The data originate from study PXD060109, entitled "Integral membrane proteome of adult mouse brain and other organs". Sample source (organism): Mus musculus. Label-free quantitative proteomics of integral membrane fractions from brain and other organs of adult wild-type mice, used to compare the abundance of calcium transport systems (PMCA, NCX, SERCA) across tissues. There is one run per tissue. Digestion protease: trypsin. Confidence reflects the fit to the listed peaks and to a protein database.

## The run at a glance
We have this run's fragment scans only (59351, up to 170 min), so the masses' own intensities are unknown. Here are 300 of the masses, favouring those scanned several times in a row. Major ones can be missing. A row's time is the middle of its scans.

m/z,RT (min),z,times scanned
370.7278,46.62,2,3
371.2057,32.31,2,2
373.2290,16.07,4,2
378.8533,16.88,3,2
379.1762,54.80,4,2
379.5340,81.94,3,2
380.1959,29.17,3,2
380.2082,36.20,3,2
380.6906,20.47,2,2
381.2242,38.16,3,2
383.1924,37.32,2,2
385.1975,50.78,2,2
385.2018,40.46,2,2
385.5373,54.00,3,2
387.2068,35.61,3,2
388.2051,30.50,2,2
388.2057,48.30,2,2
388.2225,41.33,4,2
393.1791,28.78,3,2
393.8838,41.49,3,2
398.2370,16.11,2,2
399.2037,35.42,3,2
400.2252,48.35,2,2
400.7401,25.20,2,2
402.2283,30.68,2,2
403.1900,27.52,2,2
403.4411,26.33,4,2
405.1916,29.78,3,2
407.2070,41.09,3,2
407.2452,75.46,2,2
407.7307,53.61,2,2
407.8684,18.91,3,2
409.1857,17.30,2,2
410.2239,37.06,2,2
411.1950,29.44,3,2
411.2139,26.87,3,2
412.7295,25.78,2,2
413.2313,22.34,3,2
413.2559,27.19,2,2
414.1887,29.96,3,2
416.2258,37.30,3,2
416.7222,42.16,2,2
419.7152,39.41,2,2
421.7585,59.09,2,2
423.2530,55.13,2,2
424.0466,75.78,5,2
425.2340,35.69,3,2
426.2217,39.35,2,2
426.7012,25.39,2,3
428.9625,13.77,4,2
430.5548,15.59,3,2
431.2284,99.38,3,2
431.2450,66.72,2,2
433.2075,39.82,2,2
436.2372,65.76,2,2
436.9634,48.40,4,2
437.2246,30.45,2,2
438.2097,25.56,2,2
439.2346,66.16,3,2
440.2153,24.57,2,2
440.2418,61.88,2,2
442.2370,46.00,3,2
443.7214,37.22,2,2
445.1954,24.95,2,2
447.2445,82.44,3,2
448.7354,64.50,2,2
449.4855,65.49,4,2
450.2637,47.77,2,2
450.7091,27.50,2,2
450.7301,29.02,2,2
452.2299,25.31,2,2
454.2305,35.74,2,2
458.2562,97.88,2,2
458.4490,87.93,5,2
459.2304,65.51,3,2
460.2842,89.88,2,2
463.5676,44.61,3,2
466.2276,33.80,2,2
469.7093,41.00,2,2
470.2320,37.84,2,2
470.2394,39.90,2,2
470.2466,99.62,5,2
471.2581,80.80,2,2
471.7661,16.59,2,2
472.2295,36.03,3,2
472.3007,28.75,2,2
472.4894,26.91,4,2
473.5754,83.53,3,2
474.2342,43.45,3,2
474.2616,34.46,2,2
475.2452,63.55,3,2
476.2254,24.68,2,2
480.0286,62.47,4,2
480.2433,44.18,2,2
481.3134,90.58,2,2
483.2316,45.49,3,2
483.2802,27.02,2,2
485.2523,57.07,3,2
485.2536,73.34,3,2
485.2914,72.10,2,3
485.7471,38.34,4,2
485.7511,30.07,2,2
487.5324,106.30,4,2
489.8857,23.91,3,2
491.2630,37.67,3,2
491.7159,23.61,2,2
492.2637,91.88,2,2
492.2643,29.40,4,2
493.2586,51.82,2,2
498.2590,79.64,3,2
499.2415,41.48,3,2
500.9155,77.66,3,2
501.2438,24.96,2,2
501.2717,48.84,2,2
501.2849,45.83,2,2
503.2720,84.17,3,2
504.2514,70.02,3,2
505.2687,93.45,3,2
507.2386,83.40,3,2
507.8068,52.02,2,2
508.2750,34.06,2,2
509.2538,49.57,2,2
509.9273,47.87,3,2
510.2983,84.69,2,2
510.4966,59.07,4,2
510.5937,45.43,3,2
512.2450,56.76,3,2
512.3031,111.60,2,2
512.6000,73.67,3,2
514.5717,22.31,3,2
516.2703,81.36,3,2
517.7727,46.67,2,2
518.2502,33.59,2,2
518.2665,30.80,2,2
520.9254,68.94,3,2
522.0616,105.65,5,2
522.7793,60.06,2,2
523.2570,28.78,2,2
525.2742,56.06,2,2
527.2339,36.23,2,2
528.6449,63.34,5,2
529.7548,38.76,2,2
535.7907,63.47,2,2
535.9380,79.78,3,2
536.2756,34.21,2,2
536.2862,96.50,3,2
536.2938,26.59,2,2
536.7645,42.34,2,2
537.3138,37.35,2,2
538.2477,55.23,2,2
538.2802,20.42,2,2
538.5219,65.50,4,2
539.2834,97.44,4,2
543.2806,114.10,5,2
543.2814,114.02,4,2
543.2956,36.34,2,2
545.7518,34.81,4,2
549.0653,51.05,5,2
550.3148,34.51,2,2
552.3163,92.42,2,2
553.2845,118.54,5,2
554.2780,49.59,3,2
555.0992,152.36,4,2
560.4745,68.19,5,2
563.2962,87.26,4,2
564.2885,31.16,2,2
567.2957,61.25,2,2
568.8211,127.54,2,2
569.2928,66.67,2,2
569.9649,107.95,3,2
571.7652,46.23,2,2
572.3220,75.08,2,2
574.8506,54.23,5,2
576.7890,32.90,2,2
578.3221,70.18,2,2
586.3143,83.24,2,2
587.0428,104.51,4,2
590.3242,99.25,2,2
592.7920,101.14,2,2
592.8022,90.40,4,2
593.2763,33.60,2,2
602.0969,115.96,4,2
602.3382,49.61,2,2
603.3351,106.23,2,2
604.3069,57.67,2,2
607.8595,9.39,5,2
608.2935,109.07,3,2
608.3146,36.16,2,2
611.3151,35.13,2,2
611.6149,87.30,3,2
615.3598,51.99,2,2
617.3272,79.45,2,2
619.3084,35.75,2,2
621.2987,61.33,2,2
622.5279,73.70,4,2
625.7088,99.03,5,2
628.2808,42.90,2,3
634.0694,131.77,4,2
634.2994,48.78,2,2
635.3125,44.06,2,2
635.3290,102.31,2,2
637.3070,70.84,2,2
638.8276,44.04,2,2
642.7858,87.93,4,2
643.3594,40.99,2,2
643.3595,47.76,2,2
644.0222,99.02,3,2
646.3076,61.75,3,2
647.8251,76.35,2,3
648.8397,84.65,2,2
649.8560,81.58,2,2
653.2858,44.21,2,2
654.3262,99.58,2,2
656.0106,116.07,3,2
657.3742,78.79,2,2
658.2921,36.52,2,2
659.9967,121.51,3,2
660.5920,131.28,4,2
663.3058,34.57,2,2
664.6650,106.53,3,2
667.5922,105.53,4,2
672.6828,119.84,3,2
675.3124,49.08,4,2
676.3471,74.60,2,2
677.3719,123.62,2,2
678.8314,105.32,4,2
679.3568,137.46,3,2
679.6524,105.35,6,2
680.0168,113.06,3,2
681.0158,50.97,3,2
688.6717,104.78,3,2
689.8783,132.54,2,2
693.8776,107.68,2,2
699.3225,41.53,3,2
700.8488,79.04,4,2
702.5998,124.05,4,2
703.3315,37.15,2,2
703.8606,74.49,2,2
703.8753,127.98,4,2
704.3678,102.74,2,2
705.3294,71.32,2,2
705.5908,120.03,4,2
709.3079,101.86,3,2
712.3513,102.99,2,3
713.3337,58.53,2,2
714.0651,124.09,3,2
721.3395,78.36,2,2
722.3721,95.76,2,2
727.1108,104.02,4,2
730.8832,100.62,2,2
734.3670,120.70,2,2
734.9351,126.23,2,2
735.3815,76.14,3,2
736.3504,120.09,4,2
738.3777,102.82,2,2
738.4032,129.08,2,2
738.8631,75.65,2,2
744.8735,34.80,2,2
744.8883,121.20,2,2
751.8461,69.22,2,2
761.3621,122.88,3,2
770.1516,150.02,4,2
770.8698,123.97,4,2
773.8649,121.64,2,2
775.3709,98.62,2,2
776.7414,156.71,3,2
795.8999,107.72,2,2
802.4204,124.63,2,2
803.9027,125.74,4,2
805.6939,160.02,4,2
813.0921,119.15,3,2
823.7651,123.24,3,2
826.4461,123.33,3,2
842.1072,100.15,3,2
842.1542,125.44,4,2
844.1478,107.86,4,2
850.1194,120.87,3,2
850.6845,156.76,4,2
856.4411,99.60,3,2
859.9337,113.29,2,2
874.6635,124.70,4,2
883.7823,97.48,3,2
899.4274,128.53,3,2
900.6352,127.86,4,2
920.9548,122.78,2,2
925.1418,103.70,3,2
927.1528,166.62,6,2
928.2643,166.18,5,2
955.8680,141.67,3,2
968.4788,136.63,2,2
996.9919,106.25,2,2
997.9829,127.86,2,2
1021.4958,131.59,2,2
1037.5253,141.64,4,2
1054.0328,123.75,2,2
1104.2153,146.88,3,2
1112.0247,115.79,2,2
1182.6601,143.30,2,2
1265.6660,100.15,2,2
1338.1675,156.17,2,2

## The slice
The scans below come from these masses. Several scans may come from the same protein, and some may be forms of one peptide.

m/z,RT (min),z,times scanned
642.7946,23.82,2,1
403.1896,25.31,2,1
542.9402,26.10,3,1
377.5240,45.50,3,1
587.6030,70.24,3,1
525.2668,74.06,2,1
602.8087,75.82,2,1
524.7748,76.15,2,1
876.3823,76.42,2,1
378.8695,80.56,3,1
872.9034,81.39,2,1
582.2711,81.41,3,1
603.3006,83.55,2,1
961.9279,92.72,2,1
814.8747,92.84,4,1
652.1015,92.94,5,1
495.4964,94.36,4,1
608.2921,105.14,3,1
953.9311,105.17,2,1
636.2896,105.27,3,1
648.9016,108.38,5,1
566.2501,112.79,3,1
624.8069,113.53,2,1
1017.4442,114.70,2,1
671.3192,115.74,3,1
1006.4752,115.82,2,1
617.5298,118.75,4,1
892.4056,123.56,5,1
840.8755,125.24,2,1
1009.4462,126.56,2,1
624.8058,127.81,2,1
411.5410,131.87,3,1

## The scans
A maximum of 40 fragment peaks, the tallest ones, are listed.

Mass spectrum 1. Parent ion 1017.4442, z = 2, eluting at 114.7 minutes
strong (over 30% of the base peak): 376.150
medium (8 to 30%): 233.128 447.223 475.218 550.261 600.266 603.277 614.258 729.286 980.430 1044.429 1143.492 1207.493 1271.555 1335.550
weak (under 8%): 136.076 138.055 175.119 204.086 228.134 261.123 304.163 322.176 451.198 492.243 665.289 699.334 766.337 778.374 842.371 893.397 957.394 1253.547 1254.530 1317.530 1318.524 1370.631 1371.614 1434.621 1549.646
Rank 1: [Gln->pyro-Glu]-QIPYDVQYSDIDYM[Oxidation]ER
Conf.: 99%
Source protein: Sucrase-isomaltase, intestinal (Mgam, A0A571BF69)
Assigned peaks: 175.12 y1, 304.16 y2, 451.20 y3, 614.26 y4, 729.29 y5, 842.37 y6, 957.39 y7, 1044.43 y8, 1207.49 y9, 1335.55 y10, 1434.62 y11, 1549.65 y12, 322.18 b3, 600.27 b5, 699.33 b6, 550.26 y4-CH4SO, 665.29 y5-CH4SO, 778.37 y6-CH4SO, 893.40 y7-CH4SO, 980.43 y8-CH4SO, 1143.49 y9-CH4SO, 1271.56 y10-CH4SO, 1317.53 y10-H2O, 1318.52 y10-NH3, 376.15 internal-PYD, 475.22 internal-PYDV, 603.28 internal-PYDVQ, 766.34 internal-PYDVQY, 136.08 immonium Y

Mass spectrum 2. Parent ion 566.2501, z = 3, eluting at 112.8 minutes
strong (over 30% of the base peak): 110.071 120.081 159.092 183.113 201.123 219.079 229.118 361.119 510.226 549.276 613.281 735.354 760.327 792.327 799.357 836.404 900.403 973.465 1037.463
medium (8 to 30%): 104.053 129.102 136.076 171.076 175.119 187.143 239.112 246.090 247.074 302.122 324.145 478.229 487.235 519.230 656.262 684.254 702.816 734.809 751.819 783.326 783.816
Rank 1: IDMNWHTWGM[Oxidation]FSR
Conf.: 99%
Source protein: Sucrase-isomaltase, intestinal (Mgam, A0A571BF69)
Assigned peaks: 175.12 y1, 613.28 y5, 799.36 y6, 900.40 y7, 1037.46 y8, 519.23 y8++, 734.81 y11++, 792.33 y12++, 229.12 b2, 549.28 y5-CH4SO, 735.35 y6-CH4SO, 836.40 y7-CH4SO, 973.47 y8-CH4SO, 487.24 y8-CH4SO++, 510.23 y8-H2O++, 702.82 y11-CH4SO++, 760.33 y12-CH4SO++, 783.33 y12-H2O++, 783.82 y12-NH3++, 201.12 a2, 219.08 internal-DM-CO, 239.11 internal-HT, 246.09 internal-MN, 247.07 internal-DM, 324.15 internal-WH, 361.12 internal-DMN, 104.05 immonium M, 110.07 immonium H, 120.08 immonium F, 159.09 immonium W

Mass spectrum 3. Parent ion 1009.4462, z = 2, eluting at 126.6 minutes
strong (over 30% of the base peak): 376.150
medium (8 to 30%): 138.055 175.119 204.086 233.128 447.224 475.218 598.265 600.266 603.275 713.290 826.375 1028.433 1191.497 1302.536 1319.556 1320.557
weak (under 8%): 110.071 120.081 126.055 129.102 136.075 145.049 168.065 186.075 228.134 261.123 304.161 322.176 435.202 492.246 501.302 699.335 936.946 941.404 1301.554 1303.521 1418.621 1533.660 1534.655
Relative to scan 1, the neutral mass is about 16.00 Da lighter. Recurring here: that scan's b3, b5, b6, y1 and y2. Moved by the same mass: that scan's y3 to 435.20, y4 to 598.27, y5 to 713.29, y6 to 826.38, y7 to 941.40.
Rank 1: [Gln->pyro-Glu]-QIPYDVQYSDIDYMER
Conf.: 99%
Source protein: Sucrase-isomaltase, intestinal (Mgam, A0A571BF69)
Assigned peaks: 175.12 y1, 304.16 y2, 435.20 y3, 598.27 y4, 713.29 y5, 826.38 y6, 941.40 y7, 1028.43 y8, 1191.50 y9, 1319.56 y10, 1418.62 y11, 1533.66 y12, 322.18 b3, 600.27 b5, 699.34 b6, 1301.55 y10-H2O, 1302.54 y10-NH3, 376.15 internal-PYD, 475.22 internal-PYDV, 603.28 internal-PYDVQ, 136.08 immonium Y, 1320.56 y10 isotope, 1534.66 y12 isotope

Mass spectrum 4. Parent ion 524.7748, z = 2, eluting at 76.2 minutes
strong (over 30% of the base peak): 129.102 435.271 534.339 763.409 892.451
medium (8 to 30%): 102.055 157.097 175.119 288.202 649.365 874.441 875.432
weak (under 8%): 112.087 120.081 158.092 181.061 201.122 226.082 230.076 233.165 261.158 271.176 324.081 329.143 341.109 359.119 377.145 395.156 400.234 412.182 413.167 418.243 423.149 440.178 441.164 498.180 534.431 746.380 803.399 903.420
Rank 1: GVENDVFIR
Conf.: 99%
Source protein: Sucrase-isomaltase, intestinal (Mgam, A0A571BF69)
Assigned peaks: 175.12 y1, 288.20 y2, 435.27 y3, 534.34 y4, 649.37 y5, 763.41 y6, 892.45 y7, 157.10 b2, 158.09 y1-NH3, 271.18 y2-NH3, 418.24 y3-NH3, 746.38 y6-NH3, 875.43 y7-NH3, 498.18 b5-NH3, 129.10 a2, 230.08 internal-ND, 233.17 internal-FI-CO, 261.16 internal-FI, 329.14 internal-NDV, 341.11 internal-END-H2O, 359.12 internal-END, 102.06 immonium E, 112.09 immonium R-NH3, 120.08 immonium F

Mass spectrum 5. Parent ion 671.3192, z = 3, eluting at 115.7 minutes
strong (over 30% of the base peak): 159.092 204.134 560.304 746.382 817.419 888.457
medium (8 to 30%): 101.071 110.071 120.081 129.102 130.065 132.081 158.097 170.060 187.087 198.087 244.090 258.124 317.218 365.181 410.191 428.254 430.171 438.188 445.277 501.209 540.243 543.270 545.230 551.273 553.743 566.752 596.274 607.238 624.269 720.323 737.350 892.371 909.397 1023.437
Rank 1: WGGHWLGDNTAAWDQLGK
Conf.: 99%
Source protein: Sucrase-isomaltase, intestinal (Mgam, A0A571BF69)
Assigned peaks: 204.13 y2, 317.22 y3, 445.28 y4, 560.30 y5, 746.38 y6, 817.42 y7, 888.46 y8, 438.19 b4, 624.27 b5, 737.35 b6, 909.40 b8, 1023.44 b9, 129.10 y1-H2O, 428.25 y4-NH3, 365.18 y6-NH3++, 553.74 b10-H2O++, 410.19 a4, 596.27 a5, 244.09 internal-DQ, 258.12 internal-AW, 430.17 internal-WDQ, 501.21 internal-AWDQ, 101.07 immonium Q, 110.07 immonium H, 159.09 immonium W

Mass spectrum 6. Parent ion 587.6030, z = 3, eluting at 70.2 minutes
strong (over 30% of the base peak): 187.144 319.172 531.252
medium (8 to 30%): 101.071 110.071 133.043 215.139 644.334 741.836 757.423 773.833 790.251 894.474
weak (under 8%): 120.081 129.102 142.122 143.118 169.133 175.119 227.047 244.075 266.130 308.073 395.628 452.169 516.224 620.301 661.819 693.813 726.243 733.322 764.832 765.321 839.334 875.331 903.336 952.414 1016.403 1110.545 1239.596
Rank 1: TLC[Carbamidomethyl]M[Oxidation]ESEHILPDGSR
Conf.: 99%
Source protein: Sucrase-isomaltase, intestinal (Mgam, A0A571BF69)
Assigned peaks: 175.12 y1, 319.17 y3, 531.25 y5, 266.13 y5++, 644.33 y6, 757.42 y7, 894.47 y8, 1110.55 y10, 1239.60 y11, 620.30 y11++, 693.81 y12++, 773.83 y13++, 516.22 y13+++, 215.14 b2, 661.82 y12-CH4SO++, 741.84 y13-CH4SO++, 764.83 y13-H2O++, 765.32 y13-NH3++, 187.14 a2, 308.07 internal-C[Carbamidomethyl]M[Oxidation], 110.07 immonium H, 133.04 immonium C(cam)

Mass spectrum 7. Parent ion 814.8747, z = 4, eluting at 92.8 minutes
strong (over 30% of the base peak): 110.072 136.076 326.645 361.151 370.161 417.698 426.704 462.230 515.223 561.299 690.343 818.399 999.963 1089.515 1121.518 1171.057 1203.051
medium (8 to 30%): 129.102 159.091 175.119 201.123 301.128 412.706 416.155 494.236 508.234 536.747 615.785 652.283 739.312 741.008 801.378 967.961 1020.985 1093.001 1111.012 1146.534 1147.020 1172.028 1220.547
Rank 1: HYDVHSLYGWSQTRPTYEAM[Oxidation]QEVTGER
Conf.: 99%
Source protein: Sucrase-isomaltase, intestinal (Mgam, A0A571BF69)
Assigned peaks: 175.12 y1, 462.23 y4, 561.30 y5, 690.34 y6, 818.40 y7, 999.96 y17++, 1093.00 y18++, 1121.52 y19++, 1203.05 y20++, 301.13 b2, 416.16 b3, 515.22 b4, 652.28 b5, 326.65 b5++, 739.31 b6, 370.16 b6++, 426.70 b7++, 508.23 b8++, 536.75 b9++, 1111.01 b18++, 741.01 b18+++, 1146.53 b19++, 801.38 y7-NH3, 967.96 y17-CH4SO++, 1089.52 y19-CH4SO++, 417.70 b7-H2O++, 201.12 internal-SL, 110.07 immonium H, 136.08 immonium Y, 159.09 immonium W

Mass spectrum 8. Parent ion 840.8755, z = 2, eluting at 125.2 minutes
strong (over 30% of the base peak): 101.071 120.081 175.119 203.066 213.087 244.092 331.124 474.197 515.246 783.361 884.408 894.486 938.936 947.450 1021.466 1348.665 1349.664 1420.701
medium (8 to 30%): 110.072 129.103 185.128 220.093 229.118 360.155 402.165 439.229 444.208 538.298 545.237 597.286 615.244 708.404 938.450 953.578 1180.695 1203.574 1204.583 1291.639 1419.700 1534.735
Against scan 2, this peptide measures about 15.99 Da lighter. The peaks in common include scan 2's b2 and y1. Shifted by that mass: that scan's y5 to 597.29, y6 to 783.36, y7 to 884.41, y8 to 1021.47.
Rank 1: IDMNWHTWGMFSR
Conf.: 99%
Source protein: Sucrase-isomaltase, intestinal (Mgam, A0A571BF69)
Assigned peaks: 175.12 y1, 597.29 y5, 783.36 y6, 884.41 y7, 1021.47 y8, 229.12 b2, 360.16 b3, 474.20 b4, 110.07 immonium H, 120.08 immonium F

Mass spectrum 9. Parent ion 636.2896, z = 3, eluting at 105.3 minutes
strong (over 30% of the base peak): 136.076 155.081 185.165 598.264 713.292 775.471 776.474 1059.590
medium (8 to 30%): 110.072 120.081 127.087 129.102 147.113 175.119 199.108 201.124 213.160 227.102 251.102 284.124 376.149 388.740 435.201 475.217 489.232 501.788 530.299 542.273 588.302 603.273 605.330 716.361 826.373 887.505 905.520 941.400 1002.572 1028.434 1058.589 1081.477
Against scan 3, the neutral mass is about 111.03 Da lighter. The peaks in common include scan 3's y1, y3, y4, y5, y6, y7 and y8. Moved by the same mass: that scan's b5 to 489.23 (b4 here), b6 to 588.30 (b5 here).
Rank 1: IPYDVQYSDIDYMER
Conf.: 99%
Source protein: Sucrase-isomaltase, intestinal (Mgam, A0A571BF69)
Assigned peaks: 175.12 y1, 435.20 y3, 598.26 y4, 713.29 y5, 826.37 y6, 941.40 y7, 1028.43 y8, 489.23 b4, 588.30 b5, 716.36 b6, 1081.48 b9, 376.15 internal-PYD, 475.22 internal-PYDV, 603.27 internal-PYDVQ, 136.08 immonium Y

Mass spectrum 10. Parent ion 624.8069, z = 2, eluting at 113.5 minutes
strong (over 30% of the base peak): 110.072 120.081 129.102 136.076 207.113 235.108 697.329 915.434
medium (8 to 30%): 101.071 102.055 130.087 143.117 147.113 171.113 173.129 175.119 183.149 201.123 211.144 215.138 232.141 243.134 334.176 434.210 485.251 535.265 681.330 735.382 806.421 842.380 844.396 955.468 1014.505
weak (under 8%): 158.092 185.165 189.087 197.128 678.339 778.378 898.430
Rank 1: no reliable match

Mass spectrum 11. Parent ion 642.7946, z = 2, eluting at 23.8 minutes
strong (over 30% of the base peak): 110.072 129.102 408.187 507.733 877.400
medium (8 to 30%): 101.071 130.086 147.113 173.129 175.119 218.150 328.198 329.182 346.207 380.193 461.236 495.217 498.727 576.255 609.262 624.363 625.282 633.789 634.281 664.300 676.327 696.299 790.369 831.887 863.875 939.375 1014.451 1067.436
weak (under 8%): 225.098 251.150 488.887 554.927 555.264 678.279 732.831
Rank 1: [Formyl]-ELHSNSQDQAK
Conf.: 90%
Source protein: Sucrase-isomaltase, intestinal (Mgam, A0A571BF69)
Assigned peaks: 147.11 y1, 218.15 y2, 346.21 y3, 461.24 y4, 676.33 y6, 790.37 y7, 877.40 y8, 1014.45 y9, 507.73 y9++, 408.19 b3, 495.22 b4, 609.26 b5, 696.30 b6, 939.38 b8, 1067.44 b9, 129.10 y1-H2O, 130.09 y1-NH3, 328.20 y3-H2O, 329.18 y3-NH3, 498.73 y9-H2O++, 555.26 y10-H2O++, 678.28 b6-H2O, 380.19 a3, 633.79 prec-H2O++, 634.28 prec-NH3++, 225.10 internal-HS, 251.15 internal-LH, 101.07 immonium Q, 110.07 immonium H

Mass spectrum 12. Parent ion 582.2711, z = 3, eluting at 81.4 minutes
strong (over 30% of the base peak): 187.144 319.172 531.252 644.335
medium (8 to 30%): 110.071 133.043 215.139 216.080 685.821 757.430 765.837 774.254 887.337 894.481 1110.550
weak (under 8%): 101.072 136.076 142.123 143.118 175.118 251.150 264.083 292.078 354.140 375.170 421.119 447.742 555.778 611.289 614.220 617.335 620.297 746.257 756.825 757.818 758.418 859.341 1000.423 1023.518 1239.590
Relative to scan 6, the neutral mass is about 16.00 Da lighter. Recurring here: that scan's y1, y3, y5, y6, y8, y10, y11 and y11++. Moved by the same mass, divided by the ion's charge: that scan's y12++ to 685.82, y13++ to 765.84.
Rank 1: TLC[Carbamidomethyl]MESEHILPDGSR
Conf.: 99%
Source protein: Sucrase-isomaltase, intestinal (Mgam, A0A571BF69)
Assigned peaks: 175.12 y1, 319.17 y3, 531.25 y5, 644.34 y6, 894.48 y8, 447.74 y8++, 1023.52 y9, 1110.55 y10, 555.78 y10++, 1239.59 y11, 620.30 y11++, 685.82 y12++, 765.84 y13++, 215.14 b2, 375.17 b3, 611.29 y11-H2O++, 756.83 y13-H2O++, 187.14 a2, 251.15 internal-HI, 264.08 internal-C[Carbamidomethyl]M-CO, 292.08 internal-C[Carbamidomethyl]M, 354.14 internal-SEH, 421.12 internal-C[Carbamidomethyl]ME, 110.07 immonium H, 133.04 immonium C(cam)

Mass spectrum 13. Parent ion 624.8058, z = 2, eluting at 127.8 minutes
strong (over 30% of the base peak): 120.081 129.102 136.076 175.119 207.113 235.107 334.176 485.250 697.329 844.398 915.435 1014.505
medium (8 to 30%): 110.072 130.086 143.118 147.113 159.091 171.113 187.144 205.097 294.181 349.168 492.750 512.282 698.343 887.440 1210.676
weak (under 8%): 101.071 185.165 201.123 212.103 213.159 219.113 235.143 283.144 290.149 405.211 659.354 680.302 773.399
Rank 1: none found

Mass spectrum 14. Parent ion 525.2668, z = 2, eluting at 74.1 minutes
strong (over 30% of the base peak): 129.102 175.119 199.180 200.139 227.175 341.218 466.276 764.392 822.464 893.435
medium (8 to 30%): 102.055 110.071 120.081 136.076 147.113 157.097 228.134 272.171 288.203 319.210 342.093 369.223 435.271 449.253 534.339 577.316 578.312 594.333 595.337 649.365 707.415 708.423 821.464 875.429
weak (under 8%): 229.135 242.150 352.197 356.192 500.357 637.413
Relative to scan 4, this peptide measures about 0.98 Da heavier. The peaks in common include scan 4's b2, y1, y2, y3, y4 and y5. Shifted by that mass: that scan's y6 to 764.39, y7 to 893.44.
Rank 1: GVEN[Deamidated]DVFIR
Conf.: 99%
Source protein: Sucrase-isomaltase, intestinal (Mgam, A0A571BF69)
Assigned peaks: 175.12 y1, 288.20 y2, 435.27 y3, 534.34 y4, 649.37 y5, 764.39 y6, 893.44 y7, 157.10 b2, 129.10 a2, 102.06 immonium E, 120.08 immonium F

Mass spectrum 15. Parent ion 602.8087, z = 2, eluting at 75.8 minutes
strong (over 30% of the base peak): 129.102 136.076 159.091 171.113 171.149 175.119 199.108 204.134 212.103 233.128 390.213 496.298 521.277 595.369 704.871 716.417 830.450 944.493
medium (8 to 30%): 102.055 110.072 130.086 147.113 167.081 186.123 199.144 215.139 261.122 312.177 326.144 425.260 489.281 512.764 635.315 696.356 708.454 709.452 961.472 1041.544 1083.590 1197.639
Rank 1: YPNNGGIVWGK
Conf.: 99%
Source protein: Sucrase-isomaltase, intestinal (Mgam, A0A571BF69)
Assigned peaks: 147.11 y1, 204.13 y2, 390.21 y3, 489.28 y4, 830.45 y8, 944.49 y9, 1041.54 y10, 521.28 y10++, 261.12 b2, 129.10 y1-H2O, 130.09 y1-NH3, 186.12 y2-H2O, 512.76 y10-NH3++, 233.13 a2, 171.11 internal-GI, 212.10 internal-PN, 326.14 internal-PNN, 136.08 immonium Y, 159.09 immonium W

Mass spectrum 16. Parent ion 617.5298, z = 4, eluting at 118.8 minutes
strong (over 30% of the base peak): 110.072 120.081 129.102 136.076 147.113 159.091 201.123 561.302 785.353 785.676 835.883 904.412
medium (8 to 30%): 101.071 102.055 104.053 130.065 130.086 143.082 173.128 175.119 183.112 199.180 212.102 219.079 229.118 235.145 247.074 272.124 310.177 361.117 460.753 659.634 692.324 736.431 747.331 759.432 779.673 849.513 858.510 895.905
Rank 1: IDMNWHTWGMFSRDEPPGYK
Conf.: 90%
Source protein: Sucrase-isomaltase, intestinal (Mgam, A0A571BF69)
Assigned peaks: 147.11 y1, 310.18 y2, 561.30 y5, 692.32 y12++, 785.35 y13++, 835.88 y14++, 904.41 y15++, 229.12 b2, 129.10 y1-H2O, 130.09 y1-NH3, 895.91 y15-NH3++, 201.12 a2, 219.08 internal-DM-CO, 247.07 internal-DM, 361.12 internal-DMN, 102.06 immonium E, 104.05 immonium M, 110.07 immonium H, 120.08 immonium F, 136.08 immonium Y, 159.09 immonium W

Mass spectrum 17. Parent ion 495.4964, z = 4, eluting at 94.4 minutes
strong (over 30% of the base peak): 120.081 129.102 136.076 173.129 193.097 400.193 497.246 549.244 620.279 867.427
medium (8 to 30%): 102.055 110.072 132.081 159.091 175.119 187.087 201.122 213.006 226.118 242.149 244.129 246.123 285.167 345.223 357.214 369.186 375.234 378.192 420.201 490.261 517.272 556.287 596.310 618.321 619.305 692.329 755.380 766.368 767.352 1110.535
Rank 1: RQDPVSWDKTFEDISR
Conf.: 99%
Source protein: Sucrase-isomaltase, intestinal (Mgam, A0A571BF69)
Assigned peaks: 175.12 y1, 375.23 y3, 490.26 y4, 619.31 y5, 766.37 y6, 867.43 y7, 1110.54 y9, 692.33 y11++, 285.17 b2, 400.19 b3, 497.25 b4, 596.31 b5, 102.06 immonium E, 120.08 immonium F, 159.09 immonium W

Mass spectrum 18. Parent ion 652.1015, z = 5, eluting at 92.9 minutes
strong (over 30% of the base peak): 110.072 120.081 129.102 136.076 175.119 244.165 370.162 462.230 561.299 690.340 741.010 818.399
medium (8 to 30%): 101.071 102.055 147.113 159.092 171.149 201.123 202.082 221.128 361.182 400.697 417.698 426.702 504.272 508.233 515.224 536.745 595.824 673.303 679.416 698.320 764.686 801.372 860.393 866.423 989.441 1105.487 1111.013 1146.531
The same neutral mass as scan 7, at another charge and at about the same time. Shared peaks include scan 7's b18++, b18+++, b19++, y1, y4, y5, y6 and y7.
Rank 1: HYDVHSLYGWSQTRPTYEAM[Oxidation]QEVTGER
Conf.: 99%
Source protein: Sucrase-isomaltase, intestinal (Mgam, A0A571BF69)
Assigned peaks: 175.12 y1, 361.18 y3, 462.23 y4, 561.30 y5, 690.34 y6, 818.40 y7, 515.22 b4, 370.16 b6++, 426.70 b7++, 508.23 b8++, 536.75 b9++, 673.30 b11++, 1111.01 b18++, 741.01 b18+++, 1146.53 b19++, 764.69 b19+++, 801.37 y7-NH3, 400.70 y7-H2O++, 417.70 b7-H2O++, 201.12 internal-SL, 101.07 immonium Q, 102.06 immonium E, 110.07 immonium H, 136.08 immonium Y, 159.09 immonium W

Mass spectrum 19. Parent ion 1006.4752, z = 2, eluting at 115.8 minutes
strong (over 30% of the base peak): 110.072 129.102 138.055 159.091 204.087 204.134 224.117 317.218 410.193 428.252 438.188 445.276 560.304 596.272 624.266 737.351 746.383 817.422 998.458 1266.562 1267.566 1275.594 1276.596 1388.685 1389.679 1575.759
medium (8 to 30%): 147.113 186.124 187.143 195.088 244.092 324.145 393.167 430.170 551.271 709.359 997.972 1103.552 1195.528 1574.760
The same neutral mass as scan 5, at another charge and at about the same time. Shared peaks include scan 5's b5, b6, y2, y3, y4, y5, y6 and y7.
Rank 1: WGGHWLGDNTAAWDQLGK
Conf.: 99%
Source protein: Sucrase-isomaltase, intestinal (Mgam, A0A571BF69)
Assigned peaks: 147.11 y1, 204.13 y2, 317.22 y3, 445.28 y4, 560.30 y5, 746.38 y6, 817.42 y7, 1103.55 y10, 1275.59 y12, 1388.69 y13, 1574.76 y14, 438.19 b4, 624.27 b5, 737.35 b6, 1195.53 b11, 1266.56 b12, 129.10 y1-H2O, 186.12 y2-H2O, 428.25 y4-NH3, 410.19 a4, 596.27 a5, 709.36 a6, 195.09 internal-GH, 244.09 internal-DQ, 324.15 internal-HW, 430.17 internal-WDQ, 110.07 immonium H, 159.09 immonium W, 1267.57 b12 isotope, 1276.60 y12 isotope, 1389.68 y13 isotope, 1575.76 y14 isotope

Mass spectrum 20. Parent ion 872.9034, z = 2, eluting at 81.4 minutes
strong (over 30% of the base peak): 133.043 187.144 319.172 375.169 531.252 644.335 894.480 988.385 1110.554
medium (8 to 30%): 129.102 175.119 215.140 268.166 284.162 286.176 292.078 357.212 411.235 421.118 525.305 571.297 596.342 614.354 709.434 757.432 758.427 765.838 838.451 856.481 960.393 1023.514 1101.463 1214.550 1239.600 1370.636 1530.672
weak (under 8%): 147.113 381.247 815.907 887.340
Same neutral mass as scan 12, in a different charge state and at about the same time. Recurring here: scan 12's y3, y5, y6, y8, y9, y10, y11 and y13++.
Rank 1: TLC[Carbamidomethyl]MESEHILPDGSR
Conf.: 99%
Source protein: Sucrase-isomaltase, intestinal (Mgam, A0A571BF69)
Assigned peaks: 175.12 y1, 319.17 y3, 531.25 y5, 644.34 y6, 894.48 y8, 1023.51 y9, 1110.55 y10, 1239.60 y11, 1370.64 y12, 1530.67 y13, 765.84 y13++, 215.14 b2, 375.17 b3, 988.39 b8, 1101.46 b9, 1214.55 b10, 187.14 a2, 960.39 a8, 292.08 internal-C[Carbamidomethyl]M, 421.12 internal-C[Carbamidomethyl]ME, 133.04 immonium C(cam)

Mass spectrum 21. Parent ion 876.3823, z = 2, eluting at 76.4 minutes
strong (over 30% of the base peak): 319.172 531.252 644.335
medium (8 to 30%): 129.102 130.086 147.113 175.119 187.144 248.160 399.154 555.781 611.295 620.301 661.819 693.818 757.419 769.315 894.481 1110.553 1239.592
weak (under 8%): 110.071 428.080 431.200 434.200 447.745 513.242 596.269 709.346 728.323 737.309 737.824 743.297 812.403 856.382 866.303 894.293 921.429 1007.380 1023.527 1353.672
Against scan 6, the neutral mass is about 9.04 Da lighter. The peaks in common include that scan's y5, y6, y7, y8, y10, y11, y11++ and y12++. Shifted by that mass, divided by the ion's charge: scan 6's y13++ to 769.32.
Rank 1: TLC[Trioxidation]M[Oxidation]ESEHILPDGSR
Conf.: 90%
Source protein: Sucrase-isomaltase, intestinal (Mgam, A0A571BF69)
Assigned peaks: 175.12 y1, 319.17 y3, 434.20 y4, 531.25 y5, 644.34 y6, 757.42 y7, 894.48 y8, 447.75 y8++, 1023.53 y9, 1110.55 y10, 555.78 y10++, 1239.59 y11, 620.30 y11++, 693.82 y12++, 769.32 y13++, 513.24 y5-H2O, 611.30 y11-H2O++, 661.82 y12-CH4SO++, 187.14 a2, 428.08 internal-C[Trioxidation]M[Oxidation]E, 110.07 immonium H

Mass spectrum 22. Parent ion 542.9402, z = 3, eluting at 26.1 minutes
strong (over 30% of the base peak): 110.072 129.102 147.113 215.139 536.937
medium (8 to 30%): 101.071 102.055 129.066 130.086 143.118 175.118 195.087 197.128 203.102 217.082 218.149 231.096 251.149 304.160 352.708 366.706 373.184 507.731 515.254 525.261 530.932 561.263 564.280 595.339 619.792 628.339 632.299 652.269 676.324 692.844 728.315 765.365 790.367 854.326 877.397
Compared with scan 11, the neutral mass is about 342.22 Da heavier. The peaks in common include scan 11's y1, y2, y6, y7, y8 and y9++.
Rank 1: EIKELHSNSQDQAK
Conf.: 99%
Source protein: Sucrase-isomaltase, intestinal (Mgam, A0A571BF69)
Assigned peaks: 147.11 y1, 218.15 y2, 676.32 y6, 790.37 y7, 877.40 y8, 507.73 y9++, 564.28 y10++, 692.84 y12++, 129.10 y1-H2O, 130.09 y1-NH3, 619.79 y11-H2O++, 595.34 b5-H2O, 366.71 b6-H2O++, 632.30 b11-H2O++, 102.06 a1, 215.14 a2, 536.94 prec-H2O+++, 251.15 internal-LH, 101.07 immonium Q, 110.07 immonium H

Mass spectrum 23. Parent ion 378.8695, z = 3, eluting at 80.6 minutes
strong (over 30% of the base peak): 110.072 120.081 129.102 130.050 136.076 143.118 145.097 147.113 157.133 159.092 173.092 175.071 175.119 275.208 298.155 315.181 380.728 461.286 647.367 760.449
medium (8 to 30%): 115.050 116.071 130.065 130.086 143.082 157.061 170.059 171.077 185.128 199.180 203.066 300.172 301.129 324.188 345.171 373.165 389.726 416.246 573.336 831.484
Rank 1: DSTALWWKK
Conf.: 99%
Source protein: Sucrase-isomaltase, intestinal (Mgam, A0A571BF69)
Assigned peaks: 147.11 y1, 275.21 y2, 461.29 y3, 647.37 y4, 324.19 y4++, 760.45 y5, 380.73 y5++, 831.48 y6, 416.25 y6++, 203.07 b2, 129.10 y1-H2O, 130.09 y1-NH3, 175.07 a2, 145.10 internal-TA-CO, 157.13 internal-AL-CO, 173.09 internal-TA, 185.13 internal-AL, 300.17 internal-LW, 315.18 internal-WK, 345.17 internal-WW-CO, 373.17 internal-WW, 159.09 immonium W

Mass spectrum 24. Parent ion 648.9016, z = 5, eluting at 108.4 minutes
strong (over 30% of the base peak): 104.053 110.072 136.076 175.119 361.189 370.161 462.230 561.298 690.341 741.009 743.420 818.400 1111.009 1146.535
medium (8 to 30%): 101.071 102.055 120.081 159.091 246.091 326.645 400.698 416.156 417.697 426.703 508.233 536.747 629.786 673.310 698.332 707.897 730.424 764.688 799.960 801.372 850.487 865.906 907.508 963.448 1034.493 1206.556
Against scan 7, the neutral mass is about 16.00 Da lighter. Recurring here: scan 7's b18++, b18+++, b19++, y1, y4, y5, y6 and y7.
Rank 1: HYDVHSLYGWSQTRPTYEAMQEVTGER
Conf.: 99%
Source protein: Sucrase-isomaltase, intestinal (Mgam, A0A571BF69)
Assigned peaks: 175.12 y1, 462.23 y4, 561.30 y5, 690.34 y6, 818.40 y7, 416.16 b3, 326.65 b5++, 370.16 b6++, 426.70 b7++, 508.23 b8++, 536.75 b9++, 629.79 b10++, 865.91 b14++, 1111.01 b18++, 741.01 b18+++, 1146.54 b19++, 764.69 b19+++, 801.37 y7-NH3, 400.70 y7-H2O++, 417.70 b7-H2O++, 101.07 immonium Q, 102.06 immonium E, 104.05 immonium M, 110.07 immonium H, 136.08 immonium Y, 159.09 immonium W

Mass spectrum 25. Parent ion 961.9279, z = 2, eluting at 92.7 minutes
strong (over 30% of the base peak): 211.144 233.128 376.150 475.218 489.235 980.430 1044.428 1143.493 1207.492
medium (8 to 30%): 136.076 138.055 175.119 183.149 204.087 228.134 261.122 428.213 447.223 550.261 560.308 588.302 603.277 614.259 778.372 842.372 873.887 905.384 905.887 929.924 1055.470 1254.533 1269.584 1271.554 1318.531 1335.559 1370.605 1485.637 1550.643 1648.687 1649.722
Relative to scan 9, the neutral mass is about 15.99 Da heavier. Shared peaks include that scan's b4, b5 and y1. Moved by the same mass: scan 9's y4 to 614.26, y6 to 842.37, y8 to 1044.43.
Rank 1: IPYDVQYSDIDYM[Oxidation]ER
Conf.: 99%
Source protein: Sucrase-isomaltase, intestinal (Mgam, A0A571BF69)
Assigned peaks: 175.12 y1, 614.26 y4, 842.37 y6, 1044.43 y8, 1207.49 y9, 1335.56 y10, 905.38 y14++, 211.14 b2, 489.24 b4, 588.30 b5, 550.26 y4-CH4SO, 778.37 y6-CH4SO, 980.43 y8-CH4SO, 1143.49 y9-CH4SO, 1271.55 y10-CH4SO, 1318.53 y10-NH3, 183.15 a2, 560.31 a5, 929.92 prec-CH4SO++, 376.15 internal-PYD, 475.22 internal-PYDV, 603.28 internal-PYDVQ, 136.08 immonium Y, 905.89 y14++ isotope

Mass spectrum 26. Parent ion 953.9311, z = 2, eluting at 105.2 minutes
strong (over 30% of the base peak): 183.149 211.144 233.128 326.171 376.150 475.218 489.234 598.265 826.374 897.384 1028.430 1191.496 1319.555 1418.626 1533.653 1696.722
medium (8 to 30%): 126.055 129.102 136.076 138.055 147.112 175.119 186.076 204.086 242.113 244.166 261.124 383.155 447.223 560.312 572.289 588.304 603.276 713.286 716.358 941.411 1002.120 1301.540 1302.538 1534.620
The same neutral mass as scan 9, in a different charge state and at about the same time. Shared peaks include scan 9's b5, b6, y1, y4, y5, y6, y7 and y8.
Rank 1: IPYDVQYSDIDYMER
Conf.: 99%
Source protein: Sucrase-isomaltase, intestinal (Mgam, A0A571BF69)
Assigned peaks: 175.12 y1, 598.27 y4, 713.29 y5, 826.37 y6, 941.41 y7, 1028.43 y8, 1191.50 y9, 1319.56 y10, 1418.63 y11, 1533.65 y12, 1696.72 y13, 897.38 y14++, 211.14 b2, 489.23 b4, 588.30 b5, 716.36 b6, 1301.54 y10-H2O, 1302.54 y10-NH3, 183.15 a2, 233.13 internal-PY-CO, 261.12 internal-PY, 376.15 internal-PYD, 475.22 internal-PYDV, 603.28 internal-PYDVQ, 136.08 immonium Y

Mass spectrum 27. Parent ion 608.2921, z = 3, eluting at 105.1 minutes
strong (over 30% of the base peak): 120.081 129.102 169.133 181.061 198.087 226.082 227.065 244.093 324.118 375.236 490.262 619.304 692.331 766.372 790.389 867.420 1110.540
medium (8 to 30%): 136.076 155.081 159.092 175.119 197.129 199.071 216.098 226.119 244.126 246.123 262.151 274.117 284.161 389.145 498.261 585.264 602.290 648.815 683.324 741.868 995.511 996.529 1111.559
Compared with scan 17, the neutral mass is about 156.10 Da lighter. Shared peaks include that scan's y1, y3, y4, y5, y6, y7, y9 and y11++. Shifted by that mass: scan 17's b3 to 244.09 (b2 here).
Rank 1: QDPVSWDKTFEDISR
Conf.: 99%
Source protein: Sucrase-isomaltase, intestinal (Mgam, A0A571BF69)
Assigned peaks: 175.12 y1, 262.15 y2, 375.24 y3, 490.26 y4, 619.30 y5, 766.37 y6, 867.42 y7, 995.51 y8, 498.26 y8++, 1110.54 y9, 648.82 y10++, 692.33 y11++, 741.87 y12++, 790.39 y13++, 244.09 b2, 683.32 y11-H2O++, 226.08 b2-H2O, 227.07 b2-NH3, 324.12 b3-NH3, 216.10 a2, 602.29 prec-H2O+++, 169.13 internal-PV-CO, 197.13 internal-PV, 246.12 internal-SW-CO, 274.12 internal-SW, 284.16 internal-PVS, 389.15 internal-SWD, 585.26 internal-PVSWD, 120.08 immonium F, 159.09 immonium W

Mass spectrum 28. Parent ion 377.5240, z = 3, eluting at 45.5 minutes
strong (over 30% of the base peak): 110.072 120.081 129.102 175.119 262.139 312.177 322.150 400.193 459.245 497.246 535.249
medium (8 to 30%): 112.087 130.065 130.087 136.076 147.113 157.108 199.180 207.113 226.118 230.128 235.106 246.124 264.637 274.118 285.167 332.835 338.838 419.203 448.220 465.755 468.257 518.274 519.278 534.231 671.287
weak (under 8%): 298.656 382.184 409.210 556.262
Compared with scan 17, this peptide measures about 848.41 Da lighter. The peaks in common include that scan's b2, b3 and b4.
Rank 1: RQDPVSWDK
Conf.: 99%
Source protein: Sucrase-isomaltase, intestinal (Mgam, A0A571BF69)
Assigned peaks: 147.11 y1, 262.14 y2, 448.22 y3, 535.25 y4, 285.17 b2, 400.19 b3, 497.25 b4, 129.10 y1-H2O, 130.09 y1-NH3, 382.18 b3-H2O, 112.09 immonium R-NH3
Probably co-isolated: DFRDHFHR (3+), giving 175.12 y1, 312.18 y2, 419.20 b3, 459.25 y3, 534.23 b4, 671.29 b5

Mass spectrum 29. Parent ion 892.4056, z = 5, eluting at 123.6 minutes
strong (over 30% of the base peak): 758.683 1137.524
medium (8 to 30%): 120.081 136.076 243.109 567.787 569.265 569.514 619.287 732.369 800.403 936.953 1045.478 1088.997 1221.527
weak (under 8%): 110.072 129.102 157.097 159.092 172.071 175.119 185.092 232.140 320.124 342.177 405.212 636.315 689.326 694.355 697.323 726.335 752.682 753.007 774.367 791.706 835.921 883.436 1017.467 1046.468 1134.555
Rank 1: FDGLWIDMNEPSSFVNGAVPSGC[Carbamidomethyl]SDATLNH[Carbamidomethyl]PPYMPHVEGR
Conf.: 20%
Not ruled out: FDGLWIDMNEPSSFVNGAVPSGC[Carbamidomethyl]SDATLNHPPYM[Carbamidomethyl]PHVEGR (confidence 10%); FDGLWIDMNEPSSFVNGAVPSGC[Carbamidomethyl]SDATLNHPPYMPH[Carbamidomethyl]VEGR (confidence 5%); none of these (confidence 65%)
Positional isomers that this scan does not fully resolve.
Source protein: Sucrase-isomaltase, intestinal (Mgam, A0A571BF69), if the peptide is right
Assigned peaks, taking the likeliest candidate: 175.12 y1, 232.14 y2, 694.36 y6, 320.12 b3, 619.29 b5, 732.37 b6, 1221.53 b10, 243.11 internal-NGA, 342.18 internal-VNGA, 110.07 immonium H, 120.08 immonium F, 136.08 immonium Y, 159.09 immonium W

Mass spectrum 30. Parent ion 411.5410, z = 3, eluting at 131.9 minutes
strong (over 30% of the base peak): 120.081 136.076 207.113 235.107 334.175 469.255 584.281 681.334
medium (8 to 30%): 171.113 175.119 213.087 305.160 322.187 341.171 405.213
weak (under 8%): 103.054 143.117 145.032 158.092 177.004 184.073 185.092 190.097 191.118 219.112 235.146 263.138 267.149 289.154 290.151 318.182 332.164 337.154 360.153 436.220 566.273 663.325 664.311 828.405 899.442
Rank 1: AYVAFPDFFR
Conf.: 99%
Source protein: Sucrase-isomaltase, intestinal (Mgam, A0A571BF69)
Assigned peaks: 175.12 y1, 322.19 y2, 469.26 y3, 584.28 y4, 681.33 y5, 341.17 y5++, 828.41 y6, 899.44 y7, 235.11 b2, 334.18 b3, 405.21 b4, 158.09 y1-NH3, 305.16 y2-NH3, 566.27 y4-H2O, 663.33 y5-H2O, 664.31 y5-NH3, 332.16 y5-H2O++, 207.11 a2, 143.12 internal-VA-CO, 171.11 internal-VA, 185.09 internal-PD-CO, 191.12 internal-AF-CO, 213.09 internal-PD, 219.11 internal-AF, 263.14 internal-YV, 318.18 internal-VAF, 360.15 internal-FPD, 120.08 immonium F, 136.08 immonium Y

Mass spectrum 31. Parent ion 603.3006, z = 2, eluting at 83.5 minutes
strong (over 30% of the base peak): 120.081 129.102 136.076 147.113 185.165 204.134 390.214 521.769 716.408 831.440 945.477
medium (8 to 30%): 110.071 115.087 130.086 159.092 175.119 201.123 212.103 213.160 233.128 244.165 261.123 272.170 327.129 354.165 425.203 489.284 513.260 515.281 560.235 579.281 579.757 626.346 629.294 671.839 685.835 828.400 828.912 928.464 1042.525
Compared with scan 15, the neutral mass is about 0.98 Da heavier. Shared peaks include that scan's b2, y1, y2, y3 and y4. Moved by the same mass, divided by the ion's charge: scan 15's y8 to 831.44, y9 to 945.48, y10 to 1042.53, y10++ to 521.77.
Rank 1: YPNN[Deamidated]GGIVWGK
Conf.: 98%
Source protein: Sucrase-isomaltase, intestinal (Mgam, A0A571BF69)
Assigned peaks: 147.11 y1, 204.13 y2, 390.21 y3, 489.28 y4, 716.41 y7, 831.44 y8, 945.48 y9, 1042.53 y10, 521.77 y10++, 261.12 b2, 129.10 y1-H2O, 130.09 y1-NH3, 513.26 y10-NH3++, 233.13 a2, 185.17 internal-IV-CO, 212.10 internal-PN, 213.16 internal-IV, 327.13 internal-PNN[Deamidated], 136.08 immonium Y, 159.09 immonium W

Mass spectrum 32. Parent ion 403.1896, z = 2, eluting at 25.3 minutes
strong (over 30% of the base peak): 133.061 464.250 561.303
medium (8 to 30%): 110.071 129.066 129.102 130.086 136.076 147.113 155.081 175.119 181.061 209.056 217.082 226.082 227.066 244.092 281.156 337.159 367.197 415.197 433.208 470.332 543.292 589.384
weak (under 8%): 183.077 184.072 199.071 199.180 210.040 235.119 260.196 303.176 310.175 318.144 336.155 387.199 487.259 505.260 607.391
Against scan 16, the neutral mass is about 1661.73 Da lighter. The peaks in common include that scan's y1, y2 and y5.
Rank 1: DEPPGYK
Conf.: 99%
Source protein: Sucrase-isomaltase, intestinal (Mgam, A0A571BF69)
Assigned peaks: 147.11 y1, 310.18 y2, 367.20 y3, 464.25 y4, 561.30 y5, 281.16 y5++, 129.10 y1-H2O, 130.09 y1-NH3, 337.16 y6-NH3++, 227.07 b2-H2O, 217.08 a2, 318.14 internal-PGY, 415.20 internal-PPGY, 136.08 immonium Y

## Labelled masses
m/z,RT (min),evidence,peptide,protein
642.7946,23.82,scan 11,[Formyl]-ELHSNSQDQAK,Mgam
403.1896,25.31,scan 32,DEPPGYK,Mgam
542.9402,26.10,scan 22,EIKELHSNSQDQAK,Mgam
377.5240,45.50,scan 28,RQDPVSWDK,Mgam
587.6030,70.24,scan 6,TLC[Carbamidomethyl]M[Oxidation]ESEHILPDGSR,Mgam
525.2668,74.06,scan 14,GVEN[Deamidated]DVFIR,Mgam
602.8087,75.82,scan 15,YPNNGGIVWGK,Mgam
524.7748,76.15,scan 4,GVENDVFIR,Mgam
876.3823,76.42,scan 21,TLC[Trioxidation]M[Oxidation]ESEHILPDGSR,Mgam
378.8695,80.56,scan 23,DSTALWWKK,Mgam
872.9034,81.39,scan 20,TLC[Carbamidomethyl]MESEHILPDGSR,Mgam
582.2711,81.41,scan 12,TLC[Carbamidomethyl]MESEHILPDGSR,Mgam
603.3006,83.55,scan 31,YPNN[Deamidated]GGIVWGK,Mgam
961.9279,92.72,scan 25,IPYDVQYSDIDYM[Oxidation]ER,Mgam
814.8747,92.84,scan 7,HYDVHSLYGWSQTRPTYEAM[Oxidation]QEVTGER,Mgam
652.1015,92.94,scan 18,HYDVHSLYGWSQTRPTYEAM[Oxidation]QEVTGER,Mgam
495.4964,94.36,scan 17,RQDPVSWDKTFEDISR,Mgam
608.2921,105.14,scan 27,QDPVSWDKTFEDISR,Mgam
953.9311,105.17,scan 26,IPYDVQYSDIDYMER,Mgam
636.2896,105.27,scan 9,IPYDVQYSDIDYMER,Mgam
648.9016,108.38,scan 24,HYDVHSLYGWSQTRPTYEAMQEVTGER,Mgam
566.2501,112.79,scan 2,IDMNWHTWGM[Oxidation]FSR,Mgam
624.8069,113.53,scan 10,unassigned,-
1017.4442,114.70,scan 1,[Gln->pyro-Glu]-QIPYDVQYSDIDYM[Oxidation]ER,Mgam
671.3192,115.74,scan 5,WGGHWLGDNTAAWDQLGK,Mgam
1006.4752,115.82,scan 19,WGGHWLGDNTAAWDQLGK,Mgam
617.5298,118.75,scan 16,IDMNWHTWGMFSRDEPPGYK,Mgam
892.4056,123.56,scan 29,FDGLWIDMNEPSSFVNGAVPSGC[Carbamidomethyl]SDATLNH[Carbamidomethyl]PPYMPHVEGR (only a guess),"Mgam, if the peptide is right"
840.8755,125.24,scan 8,IDMNWHTWGMFSR,Mgam
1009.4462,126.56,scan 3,[Gln->pyro-Glu]-QIPYDVQYSDIDYMER,Mgam
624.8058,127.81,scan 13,unassigned,-
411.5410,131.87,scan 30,AYVAFPDFFR,Mgam

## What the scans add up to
- Scans 1, 2, 3, 4, 5, 6, 7, 8, 9, 11, 12, 14, 15, 16, 17, 18, 19, 20, 21, 22, 23, 24, 25, 26, 27, 28, 30, 31 and 32: 17 peptides of Sucrase-isomaltase, intestinal (Mgam, A0A571BF69). These scans cover residues 1118-1137, 1244-1259, 1308-1327, 1352-1384, 1435-1449, 1452-1478, 1493-1510 and 1565-1580 of its 3616 residues. Scan 29 may belong here too.